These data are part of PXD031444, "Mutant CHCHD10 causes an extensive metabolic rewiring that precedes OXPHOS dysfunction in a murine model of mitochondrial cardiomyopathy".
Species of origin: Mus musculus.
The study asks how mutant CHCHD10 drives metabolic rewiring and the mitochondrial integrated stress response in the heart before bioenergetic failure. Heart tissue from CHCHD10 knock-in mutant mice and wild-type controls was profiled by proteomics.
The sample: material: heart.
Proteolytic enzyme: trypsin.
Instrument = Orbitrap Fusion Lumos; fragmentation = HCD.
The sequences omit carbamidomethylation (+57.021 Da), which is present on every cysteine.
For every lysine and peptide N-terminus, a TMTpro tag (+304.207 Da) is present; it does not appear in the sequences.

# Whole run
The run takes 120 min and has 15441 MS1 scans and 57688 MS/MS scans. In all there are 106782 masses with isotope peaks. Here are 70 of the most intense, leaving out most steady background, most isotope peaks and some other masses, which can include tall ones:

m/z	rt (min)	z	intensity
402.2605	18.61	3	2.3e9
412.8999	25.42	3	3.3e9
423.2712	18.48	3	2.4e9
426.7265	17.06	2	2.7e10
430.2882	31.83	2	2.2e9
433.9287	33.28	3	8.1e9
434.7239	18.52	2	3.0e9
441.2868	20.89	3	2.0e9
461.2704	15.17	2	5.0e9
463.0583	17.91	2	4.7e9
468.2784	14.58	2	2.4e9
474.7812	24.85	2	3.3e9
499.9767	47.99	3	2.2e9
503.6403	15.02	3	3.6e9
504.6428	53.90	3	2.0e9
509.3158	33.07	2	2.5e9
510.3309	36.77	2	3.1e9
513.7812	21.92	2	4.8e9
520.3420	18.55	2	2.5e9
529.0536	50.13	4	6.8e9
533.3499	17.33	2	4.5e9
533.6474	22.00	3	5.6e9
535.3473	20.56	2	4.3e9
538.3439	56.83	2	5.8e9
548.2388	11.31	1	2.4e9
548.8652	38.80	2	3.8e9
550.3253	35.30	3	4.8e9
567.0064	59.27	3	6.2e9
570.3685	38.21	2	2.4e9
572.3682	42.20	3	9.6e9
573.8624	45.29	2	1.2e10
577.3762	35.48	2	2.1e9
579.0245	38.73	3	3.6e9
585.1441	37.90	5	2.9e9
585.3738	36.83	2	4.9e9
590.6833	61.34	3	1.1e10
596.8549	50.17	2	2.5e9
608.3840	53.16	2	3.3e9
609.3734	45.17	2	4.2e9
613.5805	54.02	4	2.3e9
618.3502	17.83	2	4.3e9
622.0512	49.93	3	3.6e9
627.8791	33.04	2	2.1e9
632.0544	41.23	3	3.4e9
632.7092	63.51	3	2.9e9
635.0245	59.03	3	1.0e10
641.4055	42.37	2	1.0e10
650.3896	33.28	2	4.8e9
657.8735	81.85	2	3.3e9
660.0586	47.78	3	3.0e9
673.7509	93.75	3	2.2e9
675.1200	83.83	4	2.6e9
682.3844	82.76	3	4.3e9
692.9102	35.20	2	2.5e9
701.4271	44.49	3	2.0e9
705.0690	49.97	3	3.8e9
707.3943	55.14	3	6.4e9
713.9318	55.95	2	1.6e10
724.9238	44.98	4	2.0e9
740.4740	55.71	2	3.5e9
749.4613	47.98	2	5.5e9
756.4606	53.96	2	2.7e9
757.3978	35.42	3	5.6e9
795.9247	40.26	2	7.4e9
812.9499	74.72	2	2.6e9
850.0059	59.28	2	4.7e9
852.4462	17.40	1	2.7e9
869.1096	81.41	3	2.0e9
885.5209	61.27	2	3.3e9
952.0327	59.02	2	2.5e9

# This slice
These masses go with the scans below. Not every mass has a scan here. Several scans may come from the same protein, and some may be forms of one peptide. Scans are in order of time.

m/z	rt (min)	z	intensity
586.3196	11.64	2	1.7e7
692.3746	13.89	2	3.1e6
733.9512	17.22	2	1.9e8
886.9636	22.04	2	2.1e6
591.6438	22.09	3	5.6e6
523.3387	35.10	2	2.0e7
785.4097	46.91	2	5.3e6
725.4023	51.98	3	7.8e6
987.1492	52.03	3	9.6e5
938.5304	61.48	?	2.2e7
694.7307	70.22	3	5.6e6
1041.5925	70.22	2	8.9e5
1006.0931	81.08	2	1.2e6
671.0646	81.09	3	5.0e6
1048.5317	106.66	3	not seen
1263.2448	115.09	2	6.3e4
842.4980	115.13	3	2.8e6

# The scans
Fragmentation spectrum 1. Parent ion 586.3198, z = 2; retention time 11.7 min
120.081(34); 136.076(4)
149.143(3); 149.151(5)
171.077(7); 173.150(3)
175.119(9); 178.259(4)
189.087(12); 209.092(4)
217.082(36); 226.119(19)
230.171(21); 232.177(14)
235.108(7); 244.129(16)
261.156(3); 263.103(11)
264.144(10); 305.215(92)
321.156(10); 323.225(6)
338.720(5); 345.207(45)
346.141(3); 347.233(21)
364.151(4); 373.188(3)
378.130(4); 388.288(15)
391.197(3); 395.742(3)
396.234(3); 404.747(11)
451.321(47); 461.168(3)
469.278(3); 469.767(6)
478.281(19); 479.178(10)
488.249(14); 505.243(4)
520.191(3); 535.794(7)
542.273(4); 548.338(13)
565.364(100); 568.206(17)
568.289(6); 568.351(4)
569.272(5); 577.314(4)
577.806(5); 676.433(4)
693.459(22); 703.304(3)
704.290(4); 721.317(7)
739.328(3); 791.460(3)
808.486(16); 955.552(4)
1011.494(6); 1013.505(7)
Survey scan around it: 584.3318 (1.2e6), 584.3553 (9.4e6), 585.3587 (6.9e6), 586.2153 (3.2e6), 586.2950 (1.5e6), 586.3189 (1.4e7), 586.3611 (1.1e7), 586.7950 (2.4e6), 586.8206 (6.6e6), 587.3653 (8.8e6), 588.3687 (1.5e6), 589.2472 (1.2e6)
Sequence: none found

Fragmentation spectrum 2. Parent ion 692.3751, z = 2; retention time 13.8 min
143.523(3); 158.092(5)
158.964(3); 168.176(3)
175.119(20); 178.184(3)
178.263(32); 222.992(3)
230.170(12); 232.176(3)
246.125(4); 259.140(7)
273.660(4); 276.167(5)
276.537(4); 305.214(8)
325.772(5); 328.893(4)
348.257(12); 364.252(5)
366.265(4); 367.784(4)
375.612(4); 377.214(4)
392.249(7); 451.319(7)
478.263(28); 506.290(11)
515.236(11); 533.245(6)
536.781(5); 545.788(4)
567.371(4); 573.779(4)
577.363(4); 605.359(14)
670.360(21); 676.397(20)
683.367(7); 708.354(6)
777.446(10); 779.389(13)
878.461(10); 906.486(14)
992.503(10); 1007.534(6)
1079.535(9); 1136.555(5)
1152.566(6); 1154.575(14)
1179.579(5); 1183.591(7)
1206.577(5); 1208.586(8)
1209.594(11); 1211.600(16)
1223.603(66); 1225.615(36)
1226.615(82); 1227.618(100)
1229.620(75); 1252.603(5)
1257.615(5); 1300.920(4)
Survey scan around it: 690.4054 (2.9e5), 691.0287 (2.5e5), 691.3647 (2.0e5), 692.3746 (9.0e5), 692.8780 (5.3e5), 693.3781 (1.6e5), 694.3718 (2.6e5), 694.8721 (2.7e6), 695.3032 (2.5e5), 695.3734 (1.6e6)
Sequence: SNVATETTTR (confident, 99%)
Fragment assignments: 175.119 is y1 +R, 276.167 is y2 +T, 377.214 is y3 +T, 478.263 is y4 +T, 708.354 is y6 +TE, 779.389 is y7 +A, 878.461 is y8 +V, 992.503 is y9 +N, 392.249 is b1 +S, 506.290 is b2 +N, 605.359 is b3 +V, 676.397 is b4 +A, 777.446 is b5 +T, 906.486 is b6 +E, 1007.534 is b7 +T, 158.092 is y1-NH3, 259.140 is y2-NH3, 364.252 is a1, 577.363 is a3, 683.367 is p-H2O^2, 305.214 is tag ion

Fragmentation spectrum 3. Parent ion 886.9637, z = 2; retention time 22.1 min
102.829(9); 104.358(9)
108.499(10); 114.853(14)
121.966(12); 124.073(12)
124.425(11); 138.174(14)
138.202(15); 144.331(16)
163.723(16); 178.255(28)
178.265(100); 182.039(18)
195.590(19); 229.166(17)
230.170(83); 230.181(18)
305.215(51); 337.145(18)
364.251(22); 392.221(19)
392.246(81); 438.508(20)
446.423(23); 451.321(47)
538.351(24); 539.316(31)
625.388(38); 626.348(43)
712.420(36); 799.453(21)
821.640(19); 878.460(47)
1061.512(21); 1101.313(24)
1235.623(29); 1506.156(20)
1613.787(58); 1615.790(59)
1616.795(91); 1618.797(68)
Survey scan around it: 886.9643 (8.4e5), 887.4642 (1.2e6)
Sequence: SFSSSSSSSSSK (confident, 99%)
Fragment assignments: 451.321 is y1 +K, 538.351 is y2 +S, 625.388 is y3 +S, 712.420 is y4 +S, 799.453 is y5 +S, 392.246 is b1 +S, 539.316 is b2 +F, 626.348 is b3 +S, 1061.512 is b8, 364.251 is a1, 878.460 is p-NH3^2, 305.215 is tag ion

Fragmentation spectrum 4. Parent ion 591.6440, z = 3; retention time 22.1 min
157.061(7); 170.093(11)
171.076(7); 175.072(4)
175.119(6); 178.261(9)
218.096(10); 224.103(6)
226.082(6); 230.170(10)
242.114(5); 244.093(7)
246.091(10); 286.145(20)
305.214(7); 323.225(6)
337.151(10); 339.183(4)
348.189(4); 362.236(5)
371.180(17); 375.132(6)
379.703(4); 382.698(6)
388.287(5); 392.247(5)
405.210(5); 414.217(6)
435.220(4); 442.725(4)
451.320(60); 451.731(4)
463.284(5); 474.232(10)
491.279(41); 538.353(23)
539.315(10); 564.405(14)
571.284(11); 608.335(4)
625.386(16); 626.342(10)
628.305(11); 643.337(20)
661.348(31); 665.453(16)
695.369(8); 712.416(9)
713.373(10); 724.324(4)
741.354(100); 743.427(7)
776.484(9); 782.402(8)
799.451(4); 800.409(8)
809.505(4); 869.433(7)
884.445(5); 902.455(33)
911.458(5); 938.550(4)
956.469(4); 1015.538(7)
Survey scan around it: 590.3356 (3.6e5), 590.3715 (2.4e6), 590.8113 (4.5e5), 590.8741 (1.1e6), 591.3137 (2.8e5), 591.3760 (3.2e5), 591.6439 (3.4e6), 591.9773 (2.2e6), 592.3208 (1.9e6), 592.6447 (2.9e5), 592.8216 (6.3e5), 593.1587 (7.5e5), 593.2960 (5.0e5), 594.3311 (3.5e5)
Same neutral mass as scan 3, at another charge and at about the same time. The peaks in common include that scan's b1, b2, b3, y1, y2, y3, y4 and y5.
Sequence: SFSSSSSSSSSK (confident, 99%)
Fragment assignments: 451.320 is y1 +K, 538.353 is y2 +S, 625.386 is y3 +S, 712.416 is y4 +S, 799.451 is y5 +S, 392.247 is b1 +S, 539.315 is b2 +F, 626.342 is b3 +S, 713.373 is b4 +S, 800.409 is b5 +S, 608.335 is b3-H2O, 695.369 is b4-H2O, 782.402 is b5-H2O, 869.433 is b6-H2O, 956.469 is b7-H2O, 305.214 is tag ion

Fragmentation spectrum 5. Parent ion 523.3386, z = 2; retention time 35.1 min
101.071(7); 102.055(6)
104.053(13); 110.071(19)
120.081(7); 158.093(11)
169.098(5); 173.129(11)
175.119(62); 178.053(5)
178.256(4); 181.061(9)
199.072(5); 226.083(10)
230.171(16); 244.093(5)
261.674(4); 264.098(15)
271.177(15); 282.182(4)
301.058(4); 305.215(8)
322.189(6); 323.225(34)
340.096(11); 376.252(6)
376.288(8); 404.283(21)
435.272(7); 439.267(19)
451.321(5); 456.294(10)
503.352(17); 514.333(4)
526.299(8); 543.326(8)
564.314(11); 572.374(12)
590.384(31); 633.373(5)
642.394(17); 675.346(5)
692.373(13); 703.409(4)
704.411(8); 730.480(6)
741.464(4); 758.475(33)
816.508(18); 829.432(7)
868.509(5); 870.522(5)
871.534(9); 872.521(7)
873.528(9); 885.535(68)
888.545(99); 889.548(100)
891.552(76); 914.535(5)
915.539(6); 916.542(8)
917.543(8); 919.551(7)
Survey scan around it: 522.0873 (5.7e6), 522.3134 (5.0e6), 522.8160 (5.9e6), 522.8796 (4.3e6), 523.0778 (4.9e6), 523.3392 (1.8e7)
Sequence: VVSPALR (likely, 75%)
Fragment assignments: 175.119 is y1 +R, 456.294 is y4 +PAL, 543.326 is y5 +S, 642.394 is y6 +V, 404.283 is b1 +V, 503.352 is b2 +V, 590.384 is b3 +S, 758.475 is b5 +PA, 158.093 is y1-NH3, 271.177 is y2-NH3, 439.267 is y4-NH3, 526.299 is y5-NH3, 572.374 is b3-H2O, 376.288 is a1, 730.480 is a5, 514.333 is p-H2O^2, 282.182 is internal-PAL, 305.215 is tag ion

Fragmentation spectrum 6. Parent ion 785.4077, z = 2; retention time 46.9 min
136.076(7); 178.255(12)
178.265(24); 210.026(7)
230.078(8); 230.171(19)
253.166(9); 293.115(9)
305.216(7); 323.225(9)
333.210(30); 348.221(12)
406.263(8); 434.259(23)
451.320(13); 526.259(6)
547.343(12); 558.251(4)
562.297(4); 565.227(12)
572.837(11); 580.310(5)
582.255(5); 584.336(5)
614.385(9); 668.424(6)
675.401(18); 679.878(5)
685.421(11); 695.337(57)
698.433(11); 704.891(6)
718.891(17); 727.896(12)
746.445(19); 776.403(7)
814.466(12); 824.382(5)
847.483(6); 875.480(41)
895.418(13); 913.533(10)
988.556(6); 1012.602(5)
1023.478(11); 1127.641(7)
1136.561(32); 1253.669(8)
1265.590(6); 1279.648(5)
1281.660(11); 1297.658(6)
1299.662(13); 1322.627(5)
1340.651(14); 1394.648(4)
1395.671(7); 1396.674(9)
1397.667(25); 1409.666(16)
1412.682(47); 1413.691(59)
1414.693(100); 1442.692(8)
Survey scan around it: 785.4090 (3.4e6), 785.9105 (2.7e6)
Sequence: ELQAEIRYED (confident, 99%)
Fragment assignments: 582.255 is y4, 695.337 is y5 +I, 824.382 is y6 +E, 895.418 is y7 +A, 1023.478 is y8 +Q, 1136.561 is y9 +L, 434.259 is b1 +E, 547.343 is b2 +L, 675.401 is b3 +Q, 746.445 is b4 +A, 875.480 is b5 +E, 572.837 is b7^2 +IR, 718.891 is b9^2 +YE, 565.227 is y4-NH3, 1127.641 is b7-NH3, 406.263 is a1, 847.483 is a5, 776.403 is p-H2O^2, 562.297 is internal-EIRY, 136.076 is imm(Y), 305.216 is tag ion

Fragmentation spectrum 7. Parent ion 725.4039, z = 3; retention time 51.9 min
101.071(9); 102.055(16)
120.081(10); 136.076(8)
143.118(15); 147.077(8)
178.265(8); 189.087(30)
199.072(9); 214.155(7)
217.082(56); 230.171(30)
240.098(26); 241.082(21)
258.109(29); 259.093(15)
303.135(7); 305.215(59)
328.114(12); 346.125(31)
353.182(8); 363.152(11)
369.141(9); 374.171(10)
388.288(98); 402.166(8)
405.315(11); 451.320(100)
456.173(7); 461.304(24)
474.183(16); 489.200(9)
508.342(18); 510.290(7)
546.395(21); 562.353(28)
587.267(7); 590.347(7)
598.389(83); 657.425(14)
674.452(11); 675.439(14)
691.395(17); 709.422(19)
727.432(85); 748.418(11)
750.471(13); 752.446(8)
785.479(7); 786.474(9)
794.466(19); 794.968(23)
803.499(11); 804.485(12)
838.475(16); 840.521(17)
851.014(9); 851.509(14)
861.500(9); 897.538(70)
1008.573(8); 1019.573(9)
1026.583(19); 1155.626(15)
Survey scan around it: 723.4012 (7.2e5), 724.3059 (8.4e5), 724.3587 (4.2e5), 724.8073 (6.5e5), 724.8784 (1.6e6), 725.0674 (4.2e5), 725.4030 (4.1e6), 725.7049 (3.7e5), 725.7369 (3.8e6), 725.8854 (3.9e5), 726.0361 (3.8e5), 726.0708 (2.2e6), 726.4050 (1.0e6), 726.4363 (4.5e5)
Sequence: no peptide assigned

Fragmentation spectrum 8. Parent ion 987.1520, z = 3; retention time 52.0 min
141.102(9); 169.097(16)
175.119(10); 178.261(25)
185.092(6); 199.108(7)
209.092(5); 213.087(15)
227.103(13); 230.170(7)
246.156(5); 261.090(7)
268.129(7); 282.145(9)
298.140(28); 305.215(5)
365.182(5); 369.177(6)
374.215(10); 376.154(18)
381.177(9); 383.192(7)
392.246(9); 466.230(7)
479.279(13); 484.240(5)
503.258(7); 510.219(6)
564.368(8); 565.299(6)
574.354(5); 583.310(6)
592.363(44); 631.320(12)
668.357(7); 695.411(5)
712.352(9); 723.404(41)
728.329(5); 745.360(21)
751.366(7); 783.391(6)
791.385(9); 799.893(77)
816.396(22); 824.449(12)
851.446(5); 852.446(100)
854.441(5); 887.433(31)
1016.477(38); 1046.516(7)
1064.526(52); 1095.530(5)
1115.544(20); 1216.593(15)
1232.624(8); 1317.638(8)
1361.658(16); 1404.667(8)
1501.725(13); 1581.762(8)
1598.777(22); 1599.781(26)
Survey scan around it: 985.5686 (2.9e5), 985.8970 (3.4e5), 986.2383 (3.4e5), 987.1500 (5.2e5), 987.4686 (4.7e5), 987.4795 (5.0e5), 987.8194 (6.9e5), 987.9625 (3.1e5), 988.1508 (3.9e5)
Sequence: SSLMEPDPAEPPSTTVEAANGAEQAR (confident, 99%)
Fragment assignments: 175.119 is y1 +R, 246.156 is y2 +A, 374.215 is y3 +Q, 503.258 is y4 +E, 631.320 is y6 +GA, 745.360 is y7 +N, 816.396 is y8 +A, 887.433 is y9 +A, 1016.477 is y10 +E, 1115.544 is y11 +V, 1216.593 is y12 +T, 1317.638 is y13 +T, 1404.667 is y14 +S, 1501.725 is y15 +P, 751.366 is y15^2, 1598.777 is y16 +P, 799.893 is y16^2, 392.246 is b1 +S, 479.279 is b2 +S, 592.363 is b3 +L, 723.404 is b4 +M, 852.446 is b5 +E, 1064.526 is b7 +PD, 1232.624 is b9 +PA, 1361.658 is b10 +E, 728.329 is y7-NH3, 1581.762 is y16-NH3, 791.385 is y16-NH3^2, 574.354 is b3-H2O, 1046.516 is b7-H2O, 564.368 is a3, 695.411 is a4, 824.449 is a5, 141.102 is internal-PA-CO, 169.097 is internal-PA, 185.092 is internal-PS, 199.108 is internal-EP-CO, 209.092 is internal-EP-H2O, 213.087 is internal-PD, 227.103 is internal-EP, 261.090 is internal-ME, 282.145 is internal-PPS, 298.140 is internal-PAE, 381.177 is internal-PDPA, 383.192 is internal-PPST, 484.240 is internal-PPSTT, 510.219 is internal-PDPAE, 583.310 is internal-PPSTTV, 305.215 is tag ion, 1599.781 is y16+i

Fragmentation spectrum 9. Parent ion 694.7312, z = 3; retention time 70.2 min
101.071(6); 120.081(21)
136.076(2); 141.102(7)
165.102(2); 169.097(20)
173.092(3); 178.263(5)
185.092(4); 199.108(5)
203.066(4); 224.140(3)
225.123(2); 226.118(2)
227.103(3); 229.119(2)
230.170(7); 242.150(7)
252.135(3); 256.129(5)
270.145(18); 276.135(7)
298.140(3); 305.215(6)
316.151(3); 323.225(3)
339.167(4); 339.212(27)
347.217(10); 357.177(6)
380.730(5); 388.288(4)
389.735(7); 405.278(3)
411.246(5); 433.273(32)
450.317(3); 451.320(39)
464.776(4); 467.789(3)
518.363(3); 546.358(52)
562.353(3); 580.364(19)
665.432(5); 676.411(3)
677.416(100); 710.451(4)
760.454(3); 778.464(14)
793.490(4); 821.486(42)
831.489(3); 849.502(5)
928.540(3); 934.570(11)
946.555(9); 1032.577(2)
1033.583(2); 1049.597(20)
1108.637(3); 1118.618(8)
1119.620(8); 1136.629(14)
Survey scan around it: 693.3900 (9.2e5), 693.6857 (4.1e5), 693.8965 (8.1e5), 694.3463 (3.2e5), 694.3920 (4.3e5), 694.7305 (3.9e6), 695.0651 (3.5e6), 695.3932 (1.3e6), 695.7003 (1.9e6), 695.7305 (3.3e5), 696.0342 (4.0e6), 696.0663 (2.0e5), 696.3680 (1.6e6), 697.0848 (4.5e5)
Sequence: QLFQLDSPATPEK (confident, 99%)
Fragment assignments: 451.320 is y1 +K, 580.364 is y2 +E, 677.416 is y3 +P, 339.212 is y3^2, 778.464 is y4 +T, 389.735 is y4^2, 849.502 is y5 +A, 946.555 is y6 +P, 1033.583 is y7 +S, 433.273 is b1 +Q, 546.358 is b2 +L, 821.486 is b4 +FQ, 934.570 is b5 +L, 1049.597 is b6 +D, 1136.629 is b7 +S, 562.353 is y2-H2O, 760.454 is y4-H2O, 380.730 is y4-H2O^2, 831.489 is y5-H2O, 928.540 is y6-H2O, 464.776 is y6-H2O^2, 1032.577 is b6-NH3, 1118.618 is b7-H2O, 405.278 is a1, 518.363 is a2, 665.432 is a3, 793.490 is a4, 1108.637 is a7, 141.102 is internal-PA-CO, 169.097 is internal-PA, 173.092 is internal-AT, 185.092 is internal-SP, 199.108 is internal-TP, 203.066 is internal-DS, 227.103 is internal-PE, 229.119 is internal-LD, 242.150 is internal-QL, 252.135 is internal-PAT-H2O, 256.129 is internal-SPA, 270.145 is internal-PAT, 276.135 is internal-FQ, 298.140 is internal-LDS-H2O, 316.151 is internal-LDS, 357.177 is internal-QLD, 101.071 is imm(Q), 120.081 is imm(F), 305.215 is tag ion, 1119.620 is b7-H2O+i

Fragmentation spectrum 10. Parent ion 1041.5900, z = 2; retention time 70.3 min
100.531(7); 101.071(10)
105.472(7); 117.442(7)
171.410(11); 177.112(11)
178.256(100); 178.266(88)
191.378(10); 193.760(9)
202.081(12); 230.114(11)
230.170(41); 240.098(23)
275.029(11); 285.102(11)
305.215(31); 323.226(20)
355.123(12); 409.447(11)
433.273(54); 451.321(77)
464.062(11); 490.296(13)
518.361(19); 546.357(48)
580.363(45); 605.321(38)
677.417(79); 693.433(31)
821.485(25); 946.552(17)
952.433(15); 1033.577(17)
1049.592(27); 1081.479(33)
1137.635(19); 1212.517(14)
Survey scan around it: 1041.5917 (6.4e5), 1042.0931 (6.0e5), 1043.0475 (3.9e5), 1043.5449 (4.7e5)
The same neutral mass as scan 9, at another charge and at about the same time. Recurring here: scan 9's b2, b4, b6, y1, y2, y3, y6 and y7.
Sequence: QLFQLDSPATPEK (confident, 99%)
Fragment assignments: 451.321 is y1 +K, 580.363 is y2 +E, 677.417 is y3 +P, 946.552 is y6 +PAT, 1033.577 is y7 +S, 433.273 is b1 +Q, 546.357 is b2 +L, 821.485 is b4 +FQ, 1049.592 is b6 +LD, 518.361 is a2, 101.071 is imm(Q), 305.215 is tag ion

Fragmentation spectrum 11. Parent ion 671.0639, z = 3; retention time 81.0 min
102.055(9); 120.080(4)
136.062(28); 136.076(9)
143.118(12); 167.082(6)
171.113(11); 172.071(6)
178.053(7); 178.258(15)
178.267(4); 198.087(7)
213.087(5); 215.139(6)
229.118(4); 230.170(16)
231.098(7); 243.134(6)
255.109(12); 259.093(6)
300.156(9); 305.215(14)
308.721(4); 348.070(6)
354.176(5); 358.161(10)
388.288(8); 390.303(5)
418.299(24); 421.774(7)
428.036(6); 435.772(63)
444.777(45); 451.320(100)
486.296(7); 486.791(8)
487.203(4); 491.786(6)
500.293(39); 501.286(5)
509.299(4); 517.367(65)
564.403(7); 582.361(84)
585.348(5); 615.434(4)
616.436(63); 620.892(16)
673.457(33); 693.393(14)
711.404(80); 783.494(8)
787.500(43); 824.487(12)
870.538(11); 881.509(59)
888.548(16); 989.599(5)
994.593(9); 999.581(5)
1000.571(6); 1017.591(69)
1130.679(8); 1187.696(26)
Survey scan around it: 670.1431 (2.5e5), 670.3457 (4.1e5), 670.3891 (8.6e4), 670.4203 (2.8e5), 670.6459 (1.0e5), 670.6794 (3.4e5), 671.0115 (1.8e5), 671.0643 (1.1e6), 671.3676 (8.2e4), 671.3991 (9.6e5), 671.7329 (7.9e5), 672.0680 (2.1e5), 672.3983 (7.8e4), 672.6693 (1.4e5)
Sequence: LVVGNTEIGIEMK (confident, 99%)
Fragment assignments: 451.320 is y1 +K, 582.361 is y2 +M, 711.404 is y3 +E, 824.487 is y4 +I, 881.509 is y5 +G, 994.593 is y6 +I, 418.299 is b1 +L, 517.367 is b2 +V, 616.436 is b3 +V, 673.457 is b4 +G, 787.500 is b5 +N, 888.548 is b6 +T, 1017.591 is b7 +E, 1130.679 is b8 +I, 1187.696 is b9 +G, 693.393 is y3-H2O, 870.538 is b6-H2O, 999.581 is b7-H2O, 1000.571 is b7-NH3, 390.303 is a1, 989.599 is a7, 143.118 is internal-IG-CO, 171.113 is internal-IG, 172.071 is internal-GN, 213.087 is internal-TE-H2O, 215.139 is internal-EI-CO, 231.098 is internal-TE, 243.134 is internal-EI, 300.156 is internal-EIG, 102.055 is imm(E), 305.215 is tag ion

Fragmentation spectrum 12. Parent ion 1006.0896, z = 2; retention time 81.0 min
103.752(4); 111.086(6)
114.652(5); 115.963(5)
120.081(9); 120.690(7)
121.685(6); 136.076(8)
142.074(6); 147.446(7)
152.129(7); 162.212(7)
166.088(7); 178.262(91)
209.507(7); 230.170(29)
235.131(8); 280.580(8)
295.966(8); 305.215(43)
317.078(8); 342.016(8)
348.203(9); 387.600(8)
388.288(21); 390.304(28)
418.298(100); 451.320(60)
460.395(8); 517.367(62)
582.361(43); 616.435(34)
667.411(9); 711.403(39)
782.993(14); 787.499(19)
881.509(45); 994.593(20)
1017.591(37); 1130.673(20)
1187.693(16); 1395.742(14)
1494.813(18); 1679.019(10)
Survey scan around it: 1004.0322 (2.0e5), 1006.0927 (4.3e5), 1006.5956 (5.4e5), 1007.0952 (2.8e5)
The same neutral mass as scan 11, in a different charge state and at about the same time. Shared peaks include scan 11's b7, b8, b9, y1, y2, y3, y5 and y6.
Sequence: LVVGNTEIGIEMK (confident, 99%)
Fragment assignments: 451.320 is y1 +K, 582.361 is y2 +M, 711.403 is y3 +E, 881.509 is y5 +GI, 994.593 is y6 +I, 1395.742 is y10, 1494.813 is y11 +V, 418.298 is b1 +L, 517.367 is b2 +V, 616.435 is b3 +V, 787.499 is b5 +GN, 1017.591 is b7 +TE, 1130.673 is b8 +I, 1187.693 is b9 +G, 390.304 is a1, 305.215 is tag ion

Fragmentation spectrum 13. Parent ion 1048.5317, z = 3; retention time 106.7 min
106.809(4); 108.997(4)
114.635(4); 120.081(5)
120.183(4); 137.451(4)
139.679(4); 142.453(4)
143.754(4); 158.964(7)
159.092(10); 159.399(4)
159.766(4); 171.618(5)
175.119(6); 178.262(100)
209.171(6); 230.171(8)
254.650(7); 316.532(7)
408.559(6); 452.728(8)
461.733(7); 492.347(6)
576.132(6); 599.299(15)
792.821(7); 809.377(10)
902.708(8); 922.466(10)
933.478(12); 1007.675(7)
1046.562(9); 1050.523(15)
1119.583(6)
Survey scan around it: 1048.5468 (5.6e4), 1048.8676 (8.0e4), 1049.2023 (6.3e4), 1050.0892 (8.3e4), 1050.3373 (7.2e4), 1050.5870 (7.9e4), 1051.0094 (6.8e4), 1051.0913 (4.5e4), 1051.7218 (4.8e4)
Sequence: ENCTLQFESAWVLTNIASGNSLQTR (probable, 90%)
Fragment assignments: 175.119 is y1 +R, 933.478 is y9, 1046.562 is y10 +I, 809.377 is b4, 922.466 is b5 +L, 1050.523 is b6 +Q, 120.081 is imm(F), 159.092 is imm(W)

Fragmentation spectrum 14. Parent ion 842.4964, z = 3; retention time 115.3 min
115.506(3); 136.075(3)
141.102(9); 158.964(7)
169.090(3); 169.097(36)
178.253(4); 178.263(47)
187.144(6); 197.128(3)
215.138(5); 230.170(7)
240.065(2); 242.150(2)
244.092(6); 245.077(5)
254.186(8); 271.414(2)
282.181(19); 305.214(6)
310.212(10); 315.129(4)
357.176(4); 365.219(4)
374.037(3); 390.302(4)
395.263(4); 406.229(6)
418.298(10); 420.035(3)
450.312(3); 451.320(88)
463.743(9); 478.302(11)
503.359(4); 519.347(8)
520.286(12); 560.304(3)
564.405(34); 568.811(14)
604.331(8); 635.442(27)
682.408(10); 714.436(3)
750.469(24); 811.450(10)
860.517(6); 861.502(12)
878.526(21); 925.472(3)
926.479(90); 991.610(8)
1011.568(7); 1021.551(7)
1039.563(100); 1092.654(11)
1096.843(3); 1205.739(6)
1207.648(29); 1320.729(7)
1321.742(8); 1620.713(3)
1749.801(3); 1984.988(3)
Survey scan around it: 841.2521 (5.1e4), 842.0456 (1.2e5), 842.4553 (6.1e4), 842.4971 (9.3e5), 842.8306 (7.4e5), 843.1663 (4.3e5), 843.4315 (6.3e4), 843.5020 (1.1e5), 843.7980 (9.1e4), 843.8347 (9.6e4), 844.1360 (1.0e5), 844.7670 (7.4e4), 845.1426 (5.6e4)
Sequence: ITYEDLPAIITIQDAIK (confident, 99%)
Fragment assignments: 451.320 is y1 +K, 564.405 is y2 +I, 635.442 is y3 +A, 750.469 is y4 +D, 878.526 is y5 +Q, 991.610 is y6 +I, 1092.654 is y7 +T, 1205.739 is y8 +I, 418.298 is b1 +I, 519.347 is b2 +T, 682.408 is b3 +Y, 811.450 is b4 +E, 926.479 is b5 +D, 1039.563 is b6 +L, 1207.648 is b8 +PA, 1320.729 is b9 +I, 860.517 is y5-H2O, 861.502 is y5-NH3, 1021.551 is b6-H2O, 390.302 is a1, 1011.568 is a6, 141.102 is internal-PA-CO, 169.097 is internal-PA, 187.144 is internal-IT-CO, 197.128 is internal-IT-H2O, 215.138 is internal-IT, 242.150 is internal-IQ, 244.092 is internal-QD, 245.077 is internal-ED, 282.181 is internal-LPA, 315.129 is internal-QDA, 357.176 is internal-IQD, 395.263 is internal-LPAI, 136.075 is imm(Y), 305.214 is tag ion, 1321.742 is b9+i

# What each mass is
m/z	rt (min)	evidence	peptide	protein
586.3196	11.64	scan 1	not assigned	-
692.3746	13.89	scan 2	SNVATETTTR	Smtn
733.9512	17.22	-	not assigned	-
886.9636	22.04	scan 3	SFSSSSSSSSSK	Smtn
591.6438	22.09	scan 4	SFSSSSSSSSSK	Smtn
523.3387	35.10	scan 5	VVSPALR (uncertain)	Kpna1, if the peptide is right
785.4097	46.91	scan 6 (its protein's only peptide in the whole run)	ELQAEIRYED	Protein C19orf12 homolog (Q8WUR0) (rests on one peptide)
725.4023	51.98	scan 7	not assigned	-
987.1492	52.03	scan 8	SSLMEPDPAEPPSTTVEAANGAEQAR	a variant or close relative of Smtn
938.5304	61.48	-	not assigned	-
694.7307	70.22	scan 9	QLFQLDSPATPEK	Xdh
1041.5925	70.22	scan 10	QLFQLDSPATPEK	Xdh
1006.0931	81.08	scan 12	LVVGNTEIGIEMK	Xdh
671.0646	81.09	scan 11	LVVGNTEIGIEMK	Xdh
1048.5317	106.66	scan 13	ENCTLQFESAWVLTNIASGNSLQTR	Kpna1
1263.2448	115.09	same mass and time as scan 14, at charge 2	ITYEDLPAIITIQDAIK	Xdh
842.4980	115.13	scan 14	ITYEDLPAIITIQDAIK	Xdh

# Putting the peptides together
- Scans 2, 3, 4 and 8: 3 peptides of Smoothelin (Smtn, Q921U8) or of its close relatives.
- Scans 9, 10, 11, 12 and 14: 3 peptides of Xanthine dehydrogenase/oxidase (Xdh, Q00519). These scans cover residues 259-271, 690-706 and 1295-1307 of its 1335 residues.